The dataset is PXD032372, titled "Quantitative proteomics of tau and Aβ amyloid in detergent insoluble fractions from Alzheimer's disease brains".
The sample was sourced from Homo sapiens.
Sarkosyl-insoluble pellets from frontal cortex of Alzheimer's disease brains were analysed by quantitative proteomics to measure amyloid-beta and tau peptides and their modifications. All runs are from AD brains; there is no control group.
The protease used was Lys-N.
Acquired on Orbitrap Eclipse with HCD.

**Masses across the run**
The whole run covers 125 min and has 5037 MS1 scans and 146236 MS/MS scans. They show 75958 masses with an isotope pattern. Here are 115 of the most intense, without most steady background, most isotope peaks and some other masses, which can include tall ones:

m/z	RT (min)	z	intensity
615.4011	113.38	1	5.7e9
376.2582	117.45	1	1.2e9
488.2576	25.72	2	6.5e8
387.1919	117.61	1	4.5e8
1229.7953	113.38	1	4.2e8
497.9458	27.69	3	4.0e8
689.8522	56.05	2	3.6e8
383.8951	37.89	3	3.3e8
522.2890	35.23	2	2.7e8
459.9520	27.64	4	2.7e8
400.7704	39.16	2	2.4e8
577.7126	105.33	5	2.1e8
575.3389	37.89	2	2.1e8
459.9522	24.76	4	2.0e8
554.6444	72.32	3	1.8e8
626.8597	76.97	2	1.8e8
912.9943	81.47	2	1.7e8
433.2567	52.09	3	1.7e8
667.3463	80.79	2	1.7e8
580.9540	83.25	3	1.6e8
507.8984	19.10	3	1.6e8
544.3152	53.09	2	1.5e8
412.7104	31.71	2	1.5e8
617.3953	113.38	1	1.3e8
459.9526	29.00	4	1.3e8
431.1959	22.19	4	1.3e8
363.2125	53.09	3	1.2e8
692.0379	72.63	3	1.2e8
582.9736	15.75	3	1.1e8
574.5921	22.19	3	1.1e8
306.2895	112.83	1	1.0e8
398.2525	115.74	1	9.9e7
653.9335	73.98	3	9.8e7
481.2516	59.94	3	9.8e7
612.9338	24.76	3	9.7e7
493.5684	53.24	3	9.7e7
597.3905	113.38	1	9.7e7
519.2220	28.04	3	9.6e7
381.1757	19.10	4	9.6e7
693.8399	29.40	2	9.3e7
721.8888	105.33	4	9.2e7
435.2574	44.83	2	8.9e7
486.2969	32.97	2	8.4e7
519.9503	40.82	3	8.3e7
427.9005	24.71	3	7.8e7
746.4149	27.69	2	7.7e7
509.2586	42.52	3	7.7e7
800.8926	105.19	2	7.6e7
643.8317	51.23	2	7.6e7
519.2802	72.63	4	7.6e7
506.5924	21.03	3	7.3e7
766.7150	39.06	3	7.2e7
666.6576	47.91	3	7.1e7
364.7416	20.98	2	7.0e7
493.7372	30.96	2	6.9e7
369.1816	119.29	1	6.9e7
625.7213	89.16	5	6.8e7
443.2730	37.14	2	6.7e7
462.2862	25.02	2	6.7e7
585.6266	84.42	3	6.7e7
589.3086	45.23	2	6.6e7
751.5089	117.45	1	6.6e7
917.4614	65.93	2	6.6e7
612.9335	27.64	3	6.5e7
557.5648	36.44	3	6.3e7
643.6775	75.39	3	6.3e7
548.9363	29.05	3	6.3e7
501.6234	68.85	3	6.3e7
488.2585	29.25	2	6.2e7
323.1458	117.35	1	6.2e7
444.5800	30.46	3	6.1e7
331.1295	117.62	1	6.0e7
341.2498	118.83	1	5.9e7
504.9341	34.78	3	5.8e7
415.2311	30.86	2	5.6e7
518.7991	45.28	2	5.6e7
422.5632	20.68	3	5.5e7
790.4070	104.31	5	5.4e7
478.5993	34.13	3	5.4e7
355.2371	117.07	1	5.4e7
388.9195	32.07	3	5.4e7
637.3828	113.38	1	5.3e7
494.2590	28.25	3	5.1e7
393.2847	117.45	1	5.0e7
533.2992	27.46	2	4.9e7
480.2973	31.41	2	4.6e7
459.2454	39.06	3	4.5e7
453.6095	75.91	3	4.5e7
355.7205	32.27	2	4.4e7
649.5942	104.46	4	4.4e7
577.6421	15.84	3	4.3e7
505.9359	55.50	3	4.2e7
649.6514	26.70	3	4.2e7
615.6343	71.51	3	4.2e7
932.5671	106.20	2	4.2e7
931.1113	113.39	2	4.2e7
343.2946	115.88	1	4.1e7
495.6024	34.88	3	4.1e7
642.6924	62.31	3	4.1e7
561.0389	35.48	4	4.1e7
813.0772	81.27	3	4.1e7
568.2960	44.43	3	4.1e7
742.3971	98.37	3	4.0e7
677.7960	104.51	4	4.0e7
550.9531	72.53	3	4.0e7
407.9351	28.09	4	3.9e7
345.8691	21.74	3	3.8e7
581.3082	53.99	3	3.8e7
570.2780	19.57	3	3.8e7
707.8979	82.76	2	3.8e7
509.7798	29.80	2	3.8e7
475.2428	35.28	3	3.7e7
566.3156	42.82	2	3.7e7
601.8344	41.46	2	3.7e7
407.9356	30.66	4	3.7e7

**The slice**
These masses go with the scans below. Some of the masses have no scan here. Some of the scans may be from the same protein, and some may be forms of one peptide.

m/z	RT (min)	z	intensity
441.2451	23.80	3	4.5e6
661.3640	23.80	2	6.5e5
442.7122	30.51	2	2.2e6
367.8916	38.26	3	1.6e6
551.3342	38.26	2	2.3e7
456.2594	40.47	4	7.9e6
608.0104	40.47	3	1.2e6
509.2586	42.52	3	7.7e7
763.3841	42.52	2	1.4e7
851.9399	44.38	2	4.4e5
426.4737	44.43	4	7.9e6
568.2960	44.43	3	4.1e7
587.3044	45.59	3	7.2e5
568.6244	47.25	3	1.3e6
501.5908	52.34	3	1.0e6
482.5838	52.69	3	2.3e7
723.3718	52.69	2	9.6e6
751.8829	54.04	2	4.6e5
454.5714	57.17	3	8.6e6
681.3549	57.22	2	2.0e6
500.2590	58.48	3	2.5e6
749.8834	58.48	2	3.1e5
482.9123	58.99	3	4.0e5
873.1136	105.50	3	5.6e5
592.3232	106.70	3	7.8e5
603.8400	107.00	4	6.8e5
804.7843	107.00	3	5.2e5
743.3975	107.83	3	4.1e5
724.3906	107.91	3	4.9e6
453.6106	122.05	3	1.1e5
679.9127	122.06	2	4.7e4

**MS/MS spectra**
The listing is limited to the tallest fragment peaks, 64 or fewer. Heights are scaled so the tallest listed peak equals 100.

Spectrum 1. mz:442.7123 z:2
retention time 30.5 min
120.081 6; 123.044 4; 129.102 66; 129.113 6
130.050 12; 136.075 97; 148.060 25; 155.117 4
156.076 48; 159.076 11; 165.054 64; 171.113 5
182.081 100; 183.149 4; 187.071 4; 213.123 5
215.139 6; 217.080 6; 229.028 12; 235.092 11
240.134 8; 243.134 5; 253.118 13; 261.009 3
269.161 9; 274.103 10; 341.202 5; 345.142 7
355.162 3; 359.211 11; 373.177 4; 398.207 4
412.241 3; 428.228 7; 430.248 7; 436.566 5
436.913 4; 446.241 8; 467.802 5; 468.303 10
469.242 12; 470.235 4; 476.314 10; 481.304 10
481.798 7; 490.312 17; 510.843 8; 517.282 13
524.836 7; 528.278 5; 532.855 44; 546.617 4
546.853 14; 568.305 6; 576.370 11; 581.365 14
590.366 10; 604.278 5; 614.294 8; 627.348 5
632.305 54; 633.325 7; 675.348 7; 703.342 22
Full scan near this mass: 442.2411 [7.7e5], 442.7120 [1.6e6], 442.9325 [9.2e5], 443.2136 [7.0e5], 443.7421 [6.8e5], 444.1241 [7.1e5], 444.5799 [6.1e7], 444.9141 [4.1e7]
Leading candidate: KMVSADAY [99%]
Peaks accounted for: 136.075 is immonium Y, 182.081 is y1, 253.118 is y2, 274.103 is int(SAD), 341.202 is b3-H2O, 345.142 is int(SADA), 359.211 is b3, 428.228 is b4-H2O, 446.241 is b4, 517.282 is b5, 614.294 is b6-H2O, 632.305 is b6, 675.348 is a7, 703.342 is b7

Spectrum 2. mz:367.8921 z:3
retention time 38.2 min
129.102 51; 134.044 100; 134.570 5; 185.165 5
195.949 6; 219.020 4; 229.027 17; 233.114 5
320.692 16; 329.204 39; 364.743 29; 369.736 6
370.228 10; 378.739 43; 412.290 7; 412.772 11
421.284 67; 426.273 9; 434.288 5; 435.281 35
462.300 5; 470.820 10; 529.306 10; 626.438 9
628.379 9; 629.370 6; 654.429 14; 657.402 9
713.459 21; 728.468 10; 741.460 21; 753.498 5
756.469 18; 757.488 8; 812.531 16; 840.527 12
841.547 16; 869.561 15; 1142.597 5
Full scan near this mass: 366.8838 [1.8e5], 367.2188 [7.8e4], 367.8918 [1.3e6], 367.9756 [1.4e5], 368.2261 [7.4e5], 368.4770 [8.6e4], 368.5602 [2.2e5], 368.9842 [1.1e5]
Leading candidate: KSTLARVIVD [90%]
Peaks accounted for: 134.044 is y1, 233.114 is y2, 320.692 is b6-NH3++, 329.204 is b6++, 369.736 is b7-H2O++, 370.228 is b7-NH3++, 378.739 is b7++, 426.273 is b8-H2O++, 435.281 is b8++, 657.402 is b6, 756.469 is b7, 869.561 is b8

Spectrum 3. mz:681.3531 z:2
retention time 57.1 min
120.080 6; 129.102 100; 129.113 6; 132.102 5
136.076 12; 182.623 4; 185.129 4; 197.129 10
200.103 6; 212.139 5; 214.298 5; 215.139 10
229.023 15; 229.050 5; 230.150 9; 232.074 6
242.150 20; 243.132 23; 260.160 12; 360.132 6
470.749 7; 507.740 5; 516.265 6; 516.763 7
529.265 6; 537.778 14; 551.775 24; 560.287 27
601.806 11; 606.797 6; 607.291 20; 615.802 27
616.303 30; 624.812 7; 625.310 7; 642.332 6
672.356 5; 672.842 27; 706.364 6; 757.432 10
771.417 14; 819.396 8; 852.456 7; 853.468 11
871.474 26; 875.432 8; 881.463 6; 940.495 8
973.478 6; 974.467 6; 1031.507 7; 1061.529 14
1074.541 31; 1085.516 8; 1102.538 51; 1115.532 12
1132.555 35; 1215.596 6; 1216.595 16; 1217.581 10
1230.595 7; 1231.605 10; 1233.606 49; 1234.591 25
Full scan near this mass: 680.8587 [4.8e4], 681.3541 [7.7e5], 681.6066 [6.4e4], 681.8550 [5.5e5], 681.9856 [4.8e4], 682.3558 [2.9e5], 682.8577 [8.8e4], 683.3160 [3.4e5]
Leading candidate: KTAWRLDC[+57.0215]AQL [99%]
Peaks accounted for: 129.113 is immonium R, 132.102 is y1, 200.103 is int(AQ), 212.139 is b2-H2O, 230.150 is b2, 232.074 is int(C[+57.0215]A), 242.150 is y2-H2O, 243.132 is y2-NH3, 260.160 is y2, 360.132 is int(C[+57.0215]AQ), 507.740 is b8-NH3++, 516.265 is b8++, 516.763 is b8++ iso1, 551.775 is b9++, 606.797 is b10-H2O++, 607.291 is b10-NH3++, 615.802 is b10++, 616.303 is b10++ iso1, 672.356 is parent-H2O++, 672.842 is parent-NH3++, 853.468 is b7-H2O, 871.474 is b7, 875.432 is y7, 1031.507 is b8, 1061.529 is y8, 1085.516 is b9-NH3, 1102.538 is b9, 1115.532 is y9-NH3, 1132.555 is y9, 1215.596 is y10-H2O, 1216.595 is y10-NH3, 1230.595 is b10, 1231.605 is b10 iso1, 1233.606 is y10

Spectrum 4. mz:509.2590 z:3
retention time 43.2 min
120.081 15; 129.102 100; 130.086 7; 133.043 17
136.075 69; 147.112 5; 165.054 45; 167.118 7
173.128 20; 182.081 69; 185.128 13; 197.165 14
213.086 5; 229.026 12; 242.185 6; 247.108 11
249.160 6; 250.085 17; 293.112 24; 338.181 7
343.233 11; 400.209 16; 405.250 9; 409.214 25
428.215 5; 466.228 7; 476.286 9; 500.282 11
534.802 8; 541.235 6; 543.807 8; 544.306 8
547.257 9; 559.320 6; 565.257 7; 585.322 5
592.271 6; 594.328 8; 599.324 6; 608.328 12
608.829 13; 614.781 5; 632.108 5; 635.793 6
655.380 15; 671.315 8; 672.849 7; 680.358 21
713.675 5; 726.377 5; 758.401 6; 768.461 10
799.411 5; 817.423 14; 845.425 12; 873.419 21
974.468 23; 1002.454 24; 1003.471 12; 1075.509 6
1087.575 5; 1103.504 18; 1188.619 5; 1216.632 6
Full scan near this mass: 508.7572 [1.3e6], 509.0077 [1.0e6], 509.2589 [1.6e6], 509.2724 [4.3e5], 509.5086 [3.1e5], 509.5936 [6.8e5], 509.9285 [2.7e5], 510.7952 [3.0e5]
Leading candidate: KITPGARGAFSEEY [99%]
Peaks accounted for: 120.081 is immonium F, 136.075 is immonium Y, 182.081 is y1, 242.185 is b2, 249.160 is b5++, 293.112 is y2-H2O, 343.233 is b3, 500.282 is b10++, 534.802 is b11-H2O++, 543.807 is b11++, 544.306 is b11++ iso1, 592.271 is y11++, 599.324 is b12-H2O++, 608.328 is b12++, 608.829 is b12++ iso1, 672.849 is b13++

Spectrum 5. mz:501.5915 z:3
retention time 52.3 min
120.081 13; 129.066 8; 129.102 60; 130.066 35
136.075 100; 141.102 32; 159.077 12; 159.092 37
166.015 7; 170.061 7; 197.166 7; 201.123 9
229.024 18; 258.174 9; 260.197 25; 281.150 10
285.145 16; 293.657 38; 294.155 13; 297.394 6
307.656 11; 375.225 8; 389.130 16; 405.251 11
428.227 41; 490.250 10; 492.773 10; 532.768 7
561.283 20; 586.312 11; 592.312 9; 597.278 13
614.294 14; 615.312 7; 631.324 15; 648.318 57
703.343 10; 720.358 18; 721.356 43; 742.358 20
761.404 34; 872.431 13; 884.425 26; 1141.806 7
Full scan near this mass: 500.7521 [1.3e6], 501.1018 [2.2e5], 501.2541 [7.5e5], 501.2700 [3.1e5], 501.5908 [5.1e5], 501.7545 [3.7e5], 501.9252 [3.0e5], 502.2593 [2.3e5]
Leading candidate: [+57.0215]-KNQWQLSADDLK [60%] or K[+57.0215]NQWQLSADDLK [10%] or another sequence or form [30%]
Localization is not certain.
Fragments explained for the first candidate: 129.102 is y1-H2O, 159.092 is immonium W, 260.197 is y2, 281.150 is y5++, 307.656 is b4++, 375.225 is y3, 389.130 is int(SADD), 428.227 is b3, 490.250 is y4, 561.283 is y5, 586.312 is a4, 597.278 is b4-NH3, 614.294 is b4, 648.318 is y6, 742.358 is b5, 761.404 is y7, 872.431 is y8-NH3

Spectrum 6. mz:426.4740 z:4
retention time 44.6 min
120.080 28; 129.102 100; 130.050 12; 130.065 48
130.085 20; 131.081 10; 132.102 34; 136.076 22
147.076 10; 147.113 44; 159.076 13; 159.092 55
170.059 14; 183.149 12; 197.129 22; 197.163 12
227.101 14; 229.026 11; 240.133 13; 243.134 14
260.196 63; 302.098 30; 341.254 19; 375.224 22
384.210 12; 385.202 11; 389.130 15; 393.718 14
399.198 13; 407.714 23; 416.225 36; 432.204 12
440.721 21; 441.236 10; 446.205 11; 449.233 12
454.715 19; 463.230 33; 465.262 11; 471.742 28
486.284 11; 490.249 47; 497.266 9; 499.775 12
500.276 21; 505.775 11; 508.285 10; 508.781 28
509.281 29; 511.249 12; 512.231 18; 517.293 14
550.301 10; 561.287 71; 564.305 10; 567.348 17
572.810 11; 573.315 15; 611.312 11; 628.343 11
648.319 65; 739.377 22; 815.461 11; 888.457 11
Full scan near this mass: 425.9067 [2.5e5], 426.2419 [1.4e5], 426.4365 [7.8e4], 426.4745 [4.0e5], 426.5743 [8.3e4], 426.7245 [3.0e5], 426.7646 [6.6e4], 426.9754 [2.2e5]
Leading candidate: KEKNQWQLSADDLK [99%]
Peaks accounted for: 129.102 is y1-H2O, 130.085 is y1-NH3, 147.113 is y1, 159.092 is immonium W, 240.133 is b2-H2O, 260.196 is y2, 302.098 is int(ADD), 375.224 is y3, 389.130 is int(SADD), 399.198 is b6-NH3++, 407.714 is b6++, 463.230 is b7-NH3++, 471.742 is b7++, 490.249 is y4, 561.287 is y5, 611.312 is b5-NH3, 628.343 is b5, 648.319 is y6

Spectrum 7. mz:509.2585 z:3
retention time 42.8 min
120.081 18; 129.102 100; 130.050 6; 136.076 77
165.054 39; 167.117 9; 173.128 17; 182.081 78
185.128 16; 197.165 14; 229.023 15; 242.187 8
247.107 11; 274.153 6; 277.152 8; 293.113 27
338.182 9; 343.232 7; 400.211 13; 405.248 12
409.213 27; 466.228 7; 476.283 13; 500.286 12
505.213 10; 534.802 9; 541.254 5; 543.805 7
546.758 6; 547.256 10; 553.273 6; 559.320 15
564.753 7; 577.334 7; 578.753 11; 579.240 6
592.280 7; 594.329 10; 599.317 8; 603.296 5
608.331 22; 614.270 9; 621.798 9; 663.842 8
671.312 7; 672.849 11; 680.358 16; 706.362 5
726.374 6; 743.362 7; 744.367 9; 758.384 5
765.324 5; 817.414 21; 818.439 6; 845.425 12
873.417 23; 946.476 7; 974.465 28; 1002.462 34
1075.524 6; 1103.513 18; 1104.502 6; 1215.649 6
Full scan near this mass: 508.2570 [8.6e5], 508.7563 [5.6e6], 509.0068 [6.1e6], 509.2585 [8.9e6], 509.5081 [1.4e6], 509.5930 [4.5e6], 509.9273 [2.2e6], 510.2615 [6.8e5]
The same precursor as scan 4 and at about the same time. The peaks in common include scan 4's b2, b3, b10++, b11++, b12++, b13++, y1 and y11++.
Leading candidate: KITPGARGAFSEEY [90%]
Peaks accounted for: 120.081 is immonium F, 136.076 is immonium Y, 182.081 is y1, 242.187 is b2, 293.113 is y2-H2O, 343.232 is b3, 500.286 is b10++, 534.802 is b11-H2O++, 543.805 is b11++, 592.280 is y11++, 599.317 is b12-H2O++, 608.331 is b12++, 663.842 is b13-H2O++, 672.849 is b13++, 1215.649 is b12

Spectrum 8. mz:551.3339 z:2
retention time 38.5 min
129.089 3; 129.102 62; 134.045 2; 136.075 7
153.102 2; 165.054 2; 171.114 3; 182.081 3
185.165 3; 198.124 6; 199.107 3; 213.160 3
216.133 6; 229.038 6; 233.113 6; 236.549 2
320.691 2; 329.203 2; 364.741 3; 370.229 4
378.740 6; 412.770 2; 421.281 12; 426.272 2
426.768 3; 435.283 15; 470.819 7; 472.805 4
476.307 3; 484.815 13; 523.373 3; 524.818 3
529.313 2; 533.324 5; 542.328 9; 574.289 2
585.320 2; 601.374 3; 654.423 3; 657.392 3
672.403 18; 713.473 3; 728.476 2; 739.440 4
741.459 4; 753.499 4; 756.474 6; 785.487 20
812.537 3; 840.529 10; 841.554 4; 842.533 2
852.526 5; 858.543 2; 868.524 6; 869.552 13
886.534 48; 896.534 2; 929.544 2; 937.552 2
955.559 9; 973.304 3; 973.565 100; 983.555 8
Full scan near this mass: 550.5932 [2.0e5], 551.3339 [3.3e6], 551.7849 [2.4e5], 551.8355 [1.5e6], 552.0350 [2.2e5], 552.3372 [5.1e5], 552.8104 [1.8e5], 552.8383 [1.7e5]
The same neutral mass as scan 2, in a different charge state and at about the same time. Recurring here: scan 2's b6++, b7, b7++, b8, b8++, y1 and y2.
Leading candidate: KSTLARVIVD [99%]
Peaks accounted for: 134.045 is y1, 185.165 is int(VI-CO), 198.124 is b2-H2O, 199.107 is b2-NH3, 213.160 is int(VI), 216.133 is b2, 233.113 is y2, 320.691 is b6-NH3++, 329.203 is b6++, 370.229 is b7-NH3++, 378.740 is b7++, 426.272 is b8-H2O++, 426.768 is b8-NH3++, 435.283 is b8++, 476.307 is b9-NH3++, 484.815 is b9++, 542.328 is parent-H2O++, 601.374 is y5, 672.403 is y6, 728.476 is a7, 739.440 is b7-NH3, 756.474 is b7, 785.487 is y7, 852.526 is b8-NH3, 868.524 is y8-H2O, 869.552 is b8, 886.534 is y8, 955.559 is y9-H2O, 973.565 is y9

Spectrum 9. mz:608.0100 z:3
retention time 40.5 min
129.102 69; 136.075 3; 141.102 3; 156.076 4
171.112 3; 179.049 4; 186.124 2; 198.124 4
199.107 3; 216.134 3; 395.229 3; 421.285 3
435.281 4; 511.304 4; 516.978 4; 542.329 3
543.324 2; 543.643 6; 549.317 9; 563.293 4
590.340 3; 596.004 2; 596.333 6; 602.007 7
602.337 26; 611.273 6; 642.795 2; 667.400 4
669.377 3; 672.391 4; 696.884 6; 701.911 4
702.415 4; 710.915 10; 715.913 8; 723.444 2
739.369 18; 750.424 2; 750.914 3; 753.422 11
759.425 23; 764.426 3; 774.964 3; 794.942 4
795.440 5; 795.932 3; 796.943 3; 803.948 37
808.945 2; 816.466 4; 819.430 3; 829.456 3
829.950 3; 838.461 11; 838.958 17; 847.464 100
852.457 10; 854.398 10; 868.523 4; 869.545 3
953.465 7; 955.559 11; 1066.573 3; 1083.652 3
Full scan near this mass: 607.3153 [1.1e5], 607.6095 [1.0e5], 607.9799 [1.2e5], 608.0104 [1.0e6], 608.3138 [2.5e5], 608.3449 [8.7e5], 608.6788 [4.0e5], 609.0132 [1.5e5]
Relative to scan 2, this peptide measures about 720.35 Da heavier. The peaks in common include scan 2's b8 and b8++. Moved by the same mass: that scan's y1 to 854.398 (y7 here), y2 to 953.465 (y8 here).
Leading candidate: KSTLARVIVDKYRDGT [99%]
Peaks accounted for: 136.075 is immonium Y, 198.124 is b2-H2O, 199.107 is b2-NH3, 216.134 is b2, 435.281 is b8++, 542.329 is b10++, 563.293 is int(DKYR), 602.007 is parent-H2O+++, 602.337 is parent-NH3+++, 611.273 is y5, 696.884 is y12++, 739.369 is y6, 753.422 is y13++, 794.942 is y14-H2O++, 795.440 is y14-NH3++, 803.948 is y14++, 838.461 is y15-H2O++, 838.958 is y15-NH3++, 847.464 is y15++, 854.398 is y7, 869.545 is b8, 953.465 is y8, 1083.652 is b10

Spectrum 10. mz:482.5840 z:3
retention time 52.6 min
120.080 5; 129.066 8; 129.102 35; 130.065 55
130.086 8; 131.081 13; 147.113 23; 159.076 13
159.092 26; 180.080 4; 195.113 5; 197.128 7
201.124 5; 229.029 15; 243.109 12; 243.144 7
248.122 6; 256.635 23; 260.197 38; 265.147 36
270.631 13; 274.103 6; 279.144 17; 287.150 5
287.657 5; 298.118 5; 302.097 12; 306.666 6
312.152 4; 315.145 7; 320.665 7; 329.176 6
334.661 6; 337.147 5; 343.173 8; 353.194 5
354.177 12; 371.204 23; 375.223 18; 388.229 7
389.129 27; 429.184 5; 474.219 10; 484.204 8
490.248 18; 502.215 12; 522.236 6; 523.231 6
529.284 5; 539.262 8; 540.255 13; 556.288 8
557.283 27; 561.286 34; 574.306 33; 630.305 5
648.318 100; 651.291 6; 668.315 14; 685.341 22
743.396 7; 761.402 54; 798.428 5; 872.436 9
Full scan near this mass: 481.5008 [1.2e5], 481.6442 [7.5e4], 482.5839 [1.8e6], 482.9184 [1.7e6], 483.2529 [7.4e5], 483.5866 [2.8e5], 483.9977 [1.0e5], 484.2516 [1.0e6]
Compared with scan 6, this peptide measures about 257.14 Da lighter. Recurring here: that scan's y1, y2, y3, y4, y5 and y6. Shifted by that mass, divided by the ion's charge: that scan's b5 to 371.204 (b3 here), b6++ to 279.144 (b4++ here), b7++ to 343.173 (b5++ here).
Leading candidate: KNQWQLSADDLK [99%]
Peaks accounted for: 129.102 is y1-H2O, 130.086 is y1-NH3, 131.081 is int(SA-CO), 147.113 is y1, 159.076 is int(SA), 159.092 is immonium W, 201.124 is int(LS), 243.109 is int(NQ), 243.144 is b2, 260.197 is y2, 270.631 is b4-NH3++, 274.103 is int(SAD), 279.144 is b4++, 287.150 is int(QW-CO), 302.097 is int(ADD), 315.145 is int(QW), 334.661 is b5-NH3++, 343.173 is b5++, 353.194 is b3-H2O, 354.177 is b3-NH3, 371.204 is b3, 375.223 is y3, 389.129 is int(SADD), 429.184 is int(NQW), 490.248 is y4, 529.284 is a4, 540.255 is b4-NH3, 556.288 is int(QWQL), 557.283 is b4, 561.286 is y5, 630.305 is y6-H2O, 648.318 is y6, 668.315 is b5-NH3, 685.341 is b5, 743.396 is y7-H2O, 761.402 is y7, 798.428 is b6, 872.436 is y8-NH3

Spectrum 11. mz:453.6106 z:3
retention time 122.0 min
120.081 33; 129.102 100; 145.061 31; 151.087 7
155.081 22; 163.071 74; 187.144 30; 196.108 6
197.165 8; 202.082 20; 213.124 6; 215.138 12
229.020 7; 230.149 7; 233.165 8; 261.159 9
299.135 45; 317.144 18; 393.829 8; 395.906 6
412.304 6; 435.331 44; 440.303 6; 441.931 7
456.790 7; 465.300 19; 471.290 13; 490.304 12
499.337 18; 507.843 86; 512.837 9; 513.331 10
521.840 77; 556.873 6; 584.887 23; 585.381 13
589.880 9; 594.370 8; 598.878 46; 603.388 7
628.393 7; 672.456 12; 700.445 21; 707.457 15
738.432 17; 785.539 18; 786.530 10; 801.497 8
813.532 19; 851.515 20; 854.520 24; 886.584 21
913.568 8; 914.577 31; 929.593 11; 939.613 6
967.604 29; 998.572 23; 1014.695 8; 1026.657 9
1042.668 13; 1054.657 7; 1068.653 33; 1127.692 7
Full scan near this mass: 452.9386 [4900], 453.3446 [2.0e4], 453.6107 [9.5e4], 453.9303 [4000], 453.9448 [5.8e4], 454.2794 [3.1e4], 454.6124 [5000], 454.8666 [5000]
Leading candidate: KTLFILRGLPGSG [99%]
Peaks accounted for: 120.081 is immonium F, 145.061 is y2-H2O, 155.081 is int(PG), 163.071 is y2, 187.144 is int(TL-CO), 202.082 is y3-H2O, 213.124 is b2-NH3, 215.138 is int(TL), 230.149 is b2, 233.165 is int(LF-CO), 261.159 is int(LF), 299.135 is y4-H2O, 317.144 is y4, 456.790 is b8-NH3++, 465.300 is b8++, 490.304 is b4, 512.837 is b9-H2O++, 513.331 is b9-NH3++, 521.840 is b9++, 585.381 is b5-H2O, 589.880 is b11-H2O++, 598.878 is b11++, 603.388 is b5, 738.432 is y8-H2O, 851.515 is y9-H2O, 929.593 is b8, 998.572 is y10-H2O, 1042.668 is b9

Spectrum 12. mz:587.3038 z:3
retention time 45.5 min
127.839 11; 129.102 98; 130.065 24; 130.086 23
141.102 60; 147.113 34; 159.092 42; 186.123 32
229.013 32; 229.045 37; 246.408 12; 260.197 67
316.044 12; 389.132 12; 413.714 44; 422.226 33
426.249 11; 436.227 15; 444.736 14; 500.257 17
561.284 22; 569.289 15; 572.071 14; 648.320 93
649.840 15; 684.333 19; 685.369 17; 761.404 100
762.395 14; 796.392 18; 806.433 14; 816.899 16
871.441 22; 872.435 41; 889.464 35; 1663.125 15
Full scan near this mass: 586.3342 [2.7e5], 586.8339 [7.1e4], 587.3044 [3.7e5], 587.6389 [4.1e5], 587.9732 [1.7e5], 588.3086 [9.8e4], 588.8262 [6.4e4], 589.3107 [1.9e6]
Against scan 6, the neutral mass is about 57.02 Da heavier. The peaks in common include that scan's y1, y2, y5 and y6. Moved by the same mass, divided by the ion's charge: scan 6's b5 to 685.369, b6++ to 436.227, b7++ to 500.257.
Leading candidate: [+57.0215]-KEKNQWQLSADDLK [60%] or K[+57.0215]EKNQWQLSADDLK [10%] or another sequence or form [30%]
Localization is not certain.
Fragments explained for the first candidate: 129.102 is y1-H2O, 130.086 is y1-NH3, 147.113 is y1, 159.092 is immonium W, 186.123 is b1, 260.197 is y2, 389.132 is int(SADD), 436.227 is b6++, 500.257 is b7++, 561.284 is y5, 648.320 is y6, 684.333 is b11-H2O++, 685.369 is b5, 761.404 is y7, 871.441 is b6, 872.435 is y8-NH3, 889.464 is y8

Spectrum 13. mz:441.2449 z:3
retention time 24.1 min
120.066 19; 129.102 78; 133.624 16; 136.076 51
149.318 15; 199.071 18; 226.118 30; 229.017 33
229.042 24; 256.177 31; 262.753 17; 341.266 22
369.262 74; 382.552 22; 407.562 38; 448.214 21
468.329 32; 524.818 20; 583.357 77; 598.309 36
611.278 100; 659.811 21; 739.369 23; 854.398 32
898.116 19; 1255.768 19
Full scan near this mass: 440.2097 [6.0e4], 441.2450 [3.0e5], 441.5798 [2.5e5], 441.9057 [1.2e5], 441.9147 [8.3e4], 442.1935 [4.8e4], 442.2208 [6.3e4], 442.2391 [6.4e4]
Compared with scan 9, this peptide measures about 500.30 Da lighter. Shared peaks include scan 9's y5, y6 and y7. Shifted by that mass: scan 9's b10 to 583.357 (b5 here).
Leading candidate: RVIVDKYRDGT [99%]
Peaks accounted for: 120.066 is y1, 136.076 is immonium Y, 256.177 is b2, 341.266 is a3, 369.262 is b3, 448.214 is y4, 468.329 is b4, 583.357 is b5, 611.278 is y5, 739.369 is y6, 854.398 is y7

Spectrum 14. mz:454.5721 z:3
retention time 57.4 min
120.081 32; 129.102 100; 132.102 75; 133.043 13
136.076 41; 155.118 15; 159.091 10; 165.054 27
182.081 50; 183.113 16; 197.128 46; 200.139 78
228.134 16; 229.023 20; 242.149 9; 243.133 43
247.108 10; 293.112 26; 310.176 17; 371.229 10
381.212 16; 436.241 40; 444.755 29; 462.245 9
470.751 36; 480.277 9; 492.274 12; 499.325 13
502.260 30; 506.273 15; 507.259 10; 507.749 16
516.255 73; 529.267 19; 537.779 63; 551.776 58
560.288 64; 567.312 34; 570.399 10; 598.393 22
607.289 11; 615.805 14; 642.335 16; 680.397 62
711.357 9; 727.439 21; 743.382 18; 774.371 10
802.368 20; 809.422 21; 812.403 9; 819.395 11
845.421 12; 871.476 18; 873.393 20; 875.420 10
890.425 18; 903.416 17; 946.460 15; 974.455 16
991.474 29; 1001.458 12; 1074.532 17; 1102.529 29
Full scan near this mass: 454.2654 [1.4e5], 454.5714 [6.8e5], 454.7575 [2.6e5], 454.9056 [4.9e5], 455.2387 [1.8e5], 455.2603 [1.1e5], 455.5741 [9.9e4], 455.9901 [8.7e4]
The same neutral mass as scan 3, in a different charge state and at about the same time. Shared peaks include scan 3's b7, b8++, b9++, b10++ and y1.
Leading candidate: KTAWRLDC[+57.0215]AQL [90%]
Peaks accounted for: 132.102 is y1, 133.043 is immonium C(cam), 159.091 is immonium W, 242.149 is y2-H2O, 243.133 is y2-NH3, 436.241 is b7++, 507.749 is b8-NH3++, 516.255 is b8++, 551.776 is b9++, 607.289 is b10-NH3++, 615.805 is b10++, 871.476 is b7

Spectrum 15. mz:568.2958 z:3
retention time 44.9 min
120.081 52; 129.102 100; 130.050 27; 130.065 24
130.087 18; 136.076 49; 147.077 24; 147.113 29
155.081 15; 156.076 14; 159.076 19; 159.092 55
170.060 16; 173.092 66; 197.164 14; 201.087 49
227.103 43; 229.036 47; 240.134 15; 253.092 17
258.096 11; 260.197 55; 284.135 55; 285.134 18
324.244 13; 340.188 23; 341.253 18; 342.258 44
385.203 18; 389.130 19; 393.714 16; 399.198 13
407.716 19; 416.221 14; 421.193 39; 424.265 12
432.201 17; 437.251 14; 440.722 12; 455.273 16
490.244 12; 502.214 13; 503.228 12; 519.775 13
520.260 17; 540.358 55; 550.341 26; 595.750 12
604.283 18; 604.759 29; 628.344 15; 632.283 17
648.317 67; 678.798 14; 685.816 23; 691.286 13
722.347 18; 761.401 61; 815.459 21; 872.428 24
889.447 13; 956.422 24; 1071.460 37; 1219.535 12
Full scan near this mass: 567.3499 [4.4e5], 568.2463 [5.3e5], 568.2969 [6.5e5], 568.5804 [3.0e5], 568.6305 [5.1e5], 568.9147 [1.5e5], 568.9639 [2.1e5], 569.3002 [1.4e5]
Same neutral mass as scan 6, at another charge and at about the same time. Shared peaks include that scan's b5, b6++, y1, y2, y4 and y6.
Leading candidate: KEKNQWQLSADDLK [99%]
Peaks accounted for: 129.102 is y1-H2O, 130.087 is y1-NH3, 147.113 is y1, 159.092 is immonium W, 240.134 is b2-H2O, 260.197 is y2, 389.130 is int(SADD), 399.198 is b6-NH3++, 407.716 is b6++, 490.244 is y4, 519.775 is b8-NH3++, 628.344 is b5, 648.317 is y6, 722.347 is b12++, 761.401 is y7, 872.428 is y8-NH3, 889.447 is y8

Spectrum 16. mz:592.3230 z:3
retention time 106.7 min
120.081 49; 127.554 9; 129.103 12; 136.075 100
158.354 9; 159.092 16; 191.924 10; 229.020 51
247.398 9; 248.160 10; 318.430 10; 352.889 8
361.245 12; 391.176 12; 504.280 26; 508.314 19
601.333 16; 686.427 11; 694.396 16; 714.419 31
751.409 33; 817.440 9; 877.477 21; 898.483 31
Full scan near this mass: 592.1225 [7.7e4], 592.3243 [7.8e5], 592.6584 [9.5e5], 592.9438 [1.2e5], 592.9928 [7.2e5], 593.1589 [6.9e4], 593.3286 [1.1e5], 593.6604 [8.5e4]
Leading candidate: KDFLPLYFGWFLTK [99%]
Peaks accounted for: 120.081 is immonium F, 129.103 is y1-H2O, 136.075 is immonium Y, 159.092 is immonium W, 248.160 is y2, 361.245 is y3, 391.176 is int(FGW), 504.280 is b4, 508.314 is y4, 601.333 is b5, 686.427 is a6, 694.396 is y5, 714.419 is b6, 751.409 is y6, 877.477 is b7, 898.483 is y7

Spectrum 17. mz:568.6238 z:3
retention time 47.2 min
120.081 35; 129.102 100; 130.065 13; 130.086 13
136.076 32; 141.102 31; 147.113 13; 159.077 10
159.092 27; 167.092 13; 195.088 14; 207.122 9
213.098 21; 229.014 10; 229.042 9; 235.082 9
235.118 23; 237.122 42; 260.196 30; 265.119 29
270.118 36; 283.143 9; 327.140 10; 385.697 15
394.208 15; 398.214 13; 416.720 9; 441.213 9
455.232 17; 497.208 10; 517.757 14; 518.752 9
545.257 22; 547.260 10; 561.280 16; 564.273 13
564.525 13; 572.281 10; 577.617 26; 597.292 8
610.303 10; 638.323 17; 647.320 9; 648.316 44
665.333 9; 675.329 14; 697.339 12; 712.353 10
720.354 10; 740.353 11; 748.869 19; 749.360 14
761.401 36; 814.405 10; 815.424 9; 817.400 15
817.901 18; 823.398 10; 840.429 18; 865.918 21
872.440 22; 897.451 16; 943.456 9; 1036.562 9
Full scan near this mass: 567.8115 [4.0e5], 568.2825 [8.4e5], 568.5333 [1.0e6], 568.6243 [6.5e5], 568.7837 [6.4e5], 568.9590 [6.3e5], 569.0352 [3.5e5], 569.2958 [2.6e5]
Relative to scan 6, the neutral mass is about 0.98 Da heavier. The peaks in common include scan 6's y1, y2, y5 and y6.
Leading candidate: KEKN[+0.9840]QWQLSADDLK [55%] or KEKNQWQ[+0.9840]LSADDLK [20%] or KEKNQ[+0.9840]WQLSADDLK [15%]
Localization is not certain.
Fragments explained for the first candidate: 129.102 is y1-H2O, 130.086 is y1-NH3, 147.113 is y1, 159.092 is immonium W, 260.196 is y2, 561.280 is y5, 648.316 is y6, 665.333 is b11++, 761.401 is y7, 872.440 is y8-NH3, 943.456 is b7

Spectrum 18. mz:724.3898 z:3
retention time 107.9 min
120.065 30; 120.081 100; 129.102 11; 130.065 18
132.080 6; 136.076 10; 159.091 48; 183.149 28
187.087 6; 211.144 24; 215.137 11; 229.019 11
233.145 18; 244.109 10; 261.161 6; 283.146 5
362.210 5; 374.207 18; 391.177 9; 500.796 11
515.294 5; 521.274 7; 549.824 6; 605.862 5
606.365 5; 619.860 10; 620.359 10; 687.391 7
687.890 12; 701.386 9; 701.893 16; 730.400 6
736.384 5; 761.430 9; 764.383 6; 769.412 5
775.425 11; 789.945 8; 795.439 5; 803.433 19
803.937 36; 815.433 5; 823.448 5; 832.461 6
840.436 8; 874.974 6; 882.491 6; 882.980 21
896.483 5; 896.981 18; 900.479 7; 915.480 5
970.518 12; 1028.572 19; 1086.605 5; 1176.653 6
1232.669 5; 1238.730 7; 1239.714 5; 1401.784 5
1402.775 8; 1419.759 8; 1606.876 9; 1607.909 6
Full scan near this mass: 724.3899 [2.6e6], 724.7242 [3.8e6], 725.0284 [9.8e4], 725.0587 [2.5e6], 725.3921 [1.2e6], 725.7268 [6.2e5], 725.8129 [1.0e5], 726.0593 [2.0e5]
Leading candidate: KPGLEKDFLPLYFGWFLT [90%]
Peaks accounted for: 120.065 is y1, 120.081 is immonium F, 136.076 is immonium Y, 159.091 is immonium W, 215.137 is y2-H2O, 233.145 is y2, 362.210 is y3-H2O, 374.207 is int(PLY), 391.177 is int(FGW), 521.274 is int(PLYF), 619.860 is b11++, 620.359 is b11++ iso1, 701.386 is b12++, 803.433 is b14++, 803.937 is b14++ iso1, 815.433 is y13-NH3++, 896.483 is b15++, 915.480 is b8, 1028.572 is b9, 1238.730 is b11, 1401.784 is b12, 1402.775 is b12 iso1

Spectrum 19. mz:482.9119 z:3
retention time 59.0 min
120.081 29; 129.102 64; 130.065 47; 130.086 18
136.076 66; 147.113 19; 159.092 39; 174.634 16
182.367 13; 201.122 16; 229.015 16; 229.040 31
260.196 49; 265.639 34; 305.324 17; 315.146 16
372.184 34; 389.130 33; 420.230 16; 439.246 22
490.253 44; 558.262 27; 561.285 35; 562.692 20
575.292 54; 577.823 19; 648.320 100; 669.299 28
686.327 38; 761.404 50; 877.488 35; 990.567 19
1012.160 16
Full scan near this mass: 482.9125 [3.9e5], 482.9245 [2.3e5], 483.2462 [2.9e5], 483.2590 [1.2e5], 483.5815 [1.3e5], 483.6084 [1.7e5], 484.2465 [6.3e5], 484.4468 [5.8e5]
Against scan 10, this peptide measures about 0.98 Da heavier. Recurring here: scan 10's y1, y2, y4, y5, y6 and y7. Moved by the same mass: that scan's b3 to 372.184, b4 to 558.262, b5 to 686.327.
Leading candidate: KN[+0.9840]QWQLSADDLK [80%] or KNQ[+0.9840]WQLSADDLK [20%]
Localization is not certain.
Fragments explained for the first candidate: 129.102 is y1-H2O, 130.086 is y1-NH3, 147.113 is y1, 159.092 is immonium W, 201.122 is int(LS), 260.196 is y2, 315.146 is int(QW), 372.184 is b3, 389.130 is int(SADD), 490.253 is y4, 558.262 is b4, 561.285 is y5, 648.320 is y6, 669.299 is b5-NH3, 686.327 is b5, 761.404 is y7

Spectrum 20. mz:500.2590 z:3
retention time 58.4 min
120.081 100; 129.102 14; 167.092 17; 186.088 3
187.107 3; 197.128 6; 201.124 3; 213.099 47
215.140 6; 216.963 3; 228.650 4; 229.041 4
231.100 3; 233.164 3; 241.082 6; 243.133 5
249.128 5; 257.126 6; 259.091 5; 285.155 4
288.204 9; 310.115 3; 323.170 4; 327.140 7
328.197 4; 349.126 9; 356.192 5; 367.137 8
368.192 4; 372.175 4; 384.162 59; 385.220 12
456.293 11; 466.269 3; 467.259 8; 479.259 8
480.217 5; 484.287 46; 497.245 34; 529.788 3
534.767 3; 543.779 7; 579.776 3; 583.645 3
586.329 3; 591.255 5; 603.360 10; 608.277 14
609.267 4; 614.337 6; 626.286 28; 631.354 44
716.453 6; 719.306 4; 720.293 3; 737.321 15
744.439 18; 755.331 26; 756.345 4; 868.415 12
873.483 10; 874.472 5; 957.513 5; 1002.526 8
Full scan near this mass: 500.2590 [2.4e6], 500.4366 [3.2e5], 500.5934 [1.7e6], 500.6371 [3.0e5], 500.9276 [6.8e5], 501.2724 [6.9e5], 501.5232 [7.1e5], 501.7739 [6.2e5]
Leading candidate: KAGQVFLEELGNH[+57.0215] [90%]
Peaks accounted for: 120.081 is b3-H2O++, 186.088 is int(GQ), 213.099 is y1, 215.140 is int(LE-CO), 241.082 is int(EE-H2O), 243.133 is int(LE), 249.128 is y4++, 257.126 is int(AGQ), 259.091 is int(EE), 285.155 is int(GQV), 310.115 is y2-NH3, 327.140 is y2, 356.192 is int(AGQV), 367.137 is y3-NH3, 368.192 is b4-NH3, 372.175 is int(LEE), 384.162 is y3, 385.220 is b4, 456.293 is a5, 467.259 is b5-NH3, 480.217 is y4-NH3, 484.287 is b5, 497.245 is y4, 603.360 is a6, 608.277 is y5-H2O, 609.267 is y5-NH3, 614.337 is b6-NH3, 626.286 is y5, 631.354 is b6, 737.321 is y6-H2O, 744.439 is b7, 755.331 is y6, 868.415 is y7, 873.483 is b8, 1002.526 is b9

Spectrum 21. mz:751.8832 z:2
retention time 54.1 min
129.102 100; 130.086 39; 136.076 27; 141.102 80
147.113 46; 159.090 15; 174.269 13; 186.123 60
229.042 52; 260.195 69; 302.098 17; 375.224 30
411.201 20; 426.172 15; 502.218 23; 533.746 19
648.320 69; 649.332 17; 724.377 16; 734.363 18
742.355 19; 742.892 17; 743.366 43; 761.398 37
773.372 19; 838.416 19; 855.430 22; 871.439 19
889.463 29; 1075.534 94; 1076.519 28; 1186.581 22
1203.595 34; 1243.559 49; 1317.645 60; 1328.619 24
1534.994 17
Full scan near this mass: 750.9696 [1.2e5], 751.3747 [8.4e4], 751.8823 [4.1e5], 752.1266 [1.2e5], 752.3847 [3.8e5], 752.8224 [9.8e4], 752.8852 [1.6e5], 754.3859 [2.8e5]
Leading candidate: [+57.0215]-KNQWQLSADDLK [45%] or K[+57.0215]NQWQLSADDLK [40%]
Localization is not certain.
Fragments explained for the first candidate: 129.102 is y1-H2O, 130.086 is y1-NH3, 147.113 is y1, 159.090 is immonium W, 186.123 is b1, 260.195 is y2, 302.098 is int(ADD), 375.224 is y3, 411.201 is b3-NH3, 648.320 is y6, 742.355 is b5, 742.892 is parent-H2O++, 743.366 is parent-NH3++, 761.398 is y7, 838.416 is b6-NH3, 871.439 is y8-H2O, 889.463 is y8, 1075.534 is y9, 1186.581 is y10-NH3, 1203.595 is y10, 1243.559 is b10, 1317.645 is y11

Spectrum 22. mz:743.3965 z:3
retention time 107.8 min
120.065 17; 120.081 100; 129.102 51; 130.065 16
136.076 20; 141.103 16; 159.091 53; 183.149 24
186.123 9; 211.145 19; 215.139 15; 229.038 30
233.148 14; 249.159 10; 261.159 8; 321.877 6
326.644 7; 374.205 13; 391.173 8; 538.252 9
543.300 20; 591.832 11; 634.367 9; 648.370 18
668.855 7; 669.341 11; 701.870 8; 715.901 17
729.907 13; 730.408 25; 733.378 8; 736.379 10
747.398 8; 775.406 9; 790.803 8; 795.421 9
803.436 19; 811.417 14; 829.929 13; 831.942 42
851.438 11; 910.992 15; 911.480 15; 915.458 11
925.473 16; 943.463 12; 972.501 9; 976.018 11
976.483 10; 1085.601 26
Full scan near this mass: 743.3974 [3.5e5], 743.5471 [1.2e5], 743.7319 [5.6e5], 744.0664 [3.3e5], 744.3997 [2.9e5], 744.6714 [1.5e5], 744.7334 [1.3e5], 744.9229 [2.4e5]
Leading candidate: KPGLEKD[+57.0215]FLPLYFGWFLT [25%] or KPGLEK[+57.0215]DFLPLYFGWFLT [25%] or KPGLE[+57.0215]KDFLPLYFGWFLT [20%] or [+57.0215]-KPGLEKDFLPLYFGWFLT [5%] or another sequence or form [25%]
Localization is not certain.
Fragments explained for the first candidate: 120.065 is y1, 120.081 is immonium F, 136.076 is immonium Y, 159.091 is immonium W, 183.149 is int(LP-CO), 211.145 is int(LP), 215.139 is y2-H2O, 233.148 is y2, 261.159 is int(FL), 374.205 is int(PLY), 391.173 is int(FGW), 543.300 is b9++, 591.832 is b10++, 648.370 is b11++, 729.907 is b12++, 803.436 is b13++, 831.942 is b14++, 972.501 is b8, 1085.601 is b9

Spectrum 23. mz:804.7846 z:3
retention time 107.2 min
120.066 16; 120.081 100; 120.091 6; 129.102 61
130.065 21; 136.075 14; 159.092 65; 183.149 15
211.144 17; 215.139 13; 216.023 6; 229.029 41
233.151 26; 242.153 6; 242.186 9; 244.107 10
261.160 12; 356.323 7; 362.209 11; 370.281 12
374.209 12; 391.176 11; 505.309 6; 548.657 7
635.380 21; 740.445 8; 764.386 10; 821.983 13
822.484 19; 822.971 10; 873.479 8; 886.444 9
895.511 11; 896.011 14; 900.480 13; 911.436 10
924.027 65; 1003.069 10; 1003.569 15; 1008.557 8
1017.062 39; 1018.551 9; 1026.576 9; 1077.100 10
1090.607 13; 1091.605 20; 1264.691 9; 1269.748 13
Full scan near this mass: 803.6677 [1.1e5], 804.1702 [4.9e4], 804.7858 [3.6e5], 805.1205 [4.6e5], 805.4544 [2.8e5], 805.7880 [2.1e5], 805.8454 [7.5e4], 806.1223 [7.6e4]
Compared with scan 18, the neutral mass is about 241.18 Da heavier. Recurring here: scan 18's y1 and y2. Moved by the same mass, divided by the ion's charge: scan 18's b9 to 1269.748 (b11 here), b11++ to 740.445 (b13++ here), b12++ to 821.983 (b14++ here), b14++ to 924.027 (b16++ here), b15++ to 1017.062 (b17++ here).
Leading candidate: KLKPGLEKDFLPLYFGWFLT [99%]
Peaks accounted for: 120.066 is y1, 120.081 is immonium F, 136.075 is immonium Y, 159.092 is immonium W, 183.149 is int(LP-CO), 211.144 is int(LP), 215.139 is y2-H2O, 233.151 is y2, 242.186 is b2, 244.107 is int(GW), 261.160 is int(FL), 362.209 is y3-H2O, 370.281 is b3, 374.209 is int(PLY), 391.176 is int(FGW), 505.309 is b9++, 635.380 is b11++, 740.445 is b13++, 821.983 is b14++, 822.484 is b14++ iso1, 895.511 is b15++, 896.011 is b15++ iso1, 924.027 is b16++, 1008.557 is b17-NH3++, 1017.062 is b17++, 1090.607 is b18++, 1269.748 is b11

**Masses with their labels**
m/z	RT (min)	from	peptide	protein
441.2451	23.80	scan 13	RVIVDKYRDGT	CNP
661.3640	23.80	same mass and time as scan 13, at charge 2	RVIVDKYRDGT	CNP
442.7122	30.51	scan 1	KMVSADAY	CNP
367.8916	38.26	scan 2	KSTLARVIVD	CNP
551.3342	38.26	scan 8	KSTLARVIVD	CNP
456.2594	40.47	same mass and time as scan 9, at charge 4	KSTLARVIVDKYRDGT	CNP
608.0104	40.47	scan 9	KSTLARVIVDKYRDGT	CNP
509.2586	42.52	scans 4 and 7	KITPGARGAFSEEY	CNP
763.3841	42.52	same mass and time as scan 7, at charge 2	KITPGARGAFSEEY	CNP
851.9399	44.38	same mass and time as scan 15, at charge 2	KEKNQWQLSADDLK	CNP
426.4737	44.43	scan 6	KEKNQWQLSADDLK	CNP
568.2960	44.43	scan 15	KEKNQWQLSADDLK	CNP
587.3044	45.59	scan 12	[+57.0215]-KEKNQWQLSADDLK (uncertain)	CNP, if the peptide is right
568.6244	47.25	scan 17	KEKN[+0.9840]QWQLSADDLK (site uncertain)	CNP
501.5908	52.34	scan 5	[+57.0215]-KNQWQLSADDLK (uncertain)	CNP, if the peptide is right
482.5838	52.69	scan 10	KNQWQLSADDLK	CNP
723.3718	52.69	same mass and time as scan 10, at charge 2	KNQWQLSADDLK	CNP
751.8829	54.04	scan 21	[+57.0215]-KNQWQLSADDLK (site uncertain)	CNP
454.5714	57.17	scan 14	KTAWRLDC[+57.0215]AQL	CNP
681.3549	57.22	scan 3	KTAWRLDC[+57.0215]AQL	CNP
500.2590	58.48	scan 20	KAGQVFLEELGNH[+57.0215]	CNP
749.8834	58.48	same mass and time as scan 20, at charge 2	KAGQVFLEELGNH[+57.0215]	CNP
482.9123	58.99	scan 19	KN[+0.9840]QWQLSADDLK (site uncertain)	CNP
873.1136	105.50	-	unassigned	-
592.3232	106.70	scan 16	KDFLPLYFGWFLTK	CNP
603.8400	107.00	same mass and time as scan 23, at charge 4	KLKPGLEKDFLPLYFGWFLT	CNP
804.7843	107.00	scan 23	KLKPGLEKDFLPLYFGWFLT	CNP
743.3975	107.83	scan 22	KPGLEKD[+57.0215]FLPLYFGWFLT (only a guess)	CNP, if the peptide is right
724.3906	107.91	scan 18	KPGLEKDFLPLYFGWFLT	CNP
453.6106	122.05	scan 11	KTLFILRGLPGSG	CNP
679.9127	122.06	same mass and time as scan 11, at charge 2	KTLFILRGLPGSG	CNP

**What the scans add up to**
- Scans 1, 2, 3, 4, 6, 7, 8, 9, 10, 11, 13, 14, 15, 16, 17, 18, 19, 20, 21 and 23: 13 peptides of 2',3'-cyclic-nucleotide 3'-phosphodiesterase (CNP, P09543). These scans cover residues 50-100, 151-196 and 204-216 of its 421 residues. Scans 5, 12 and 22 may belong here too.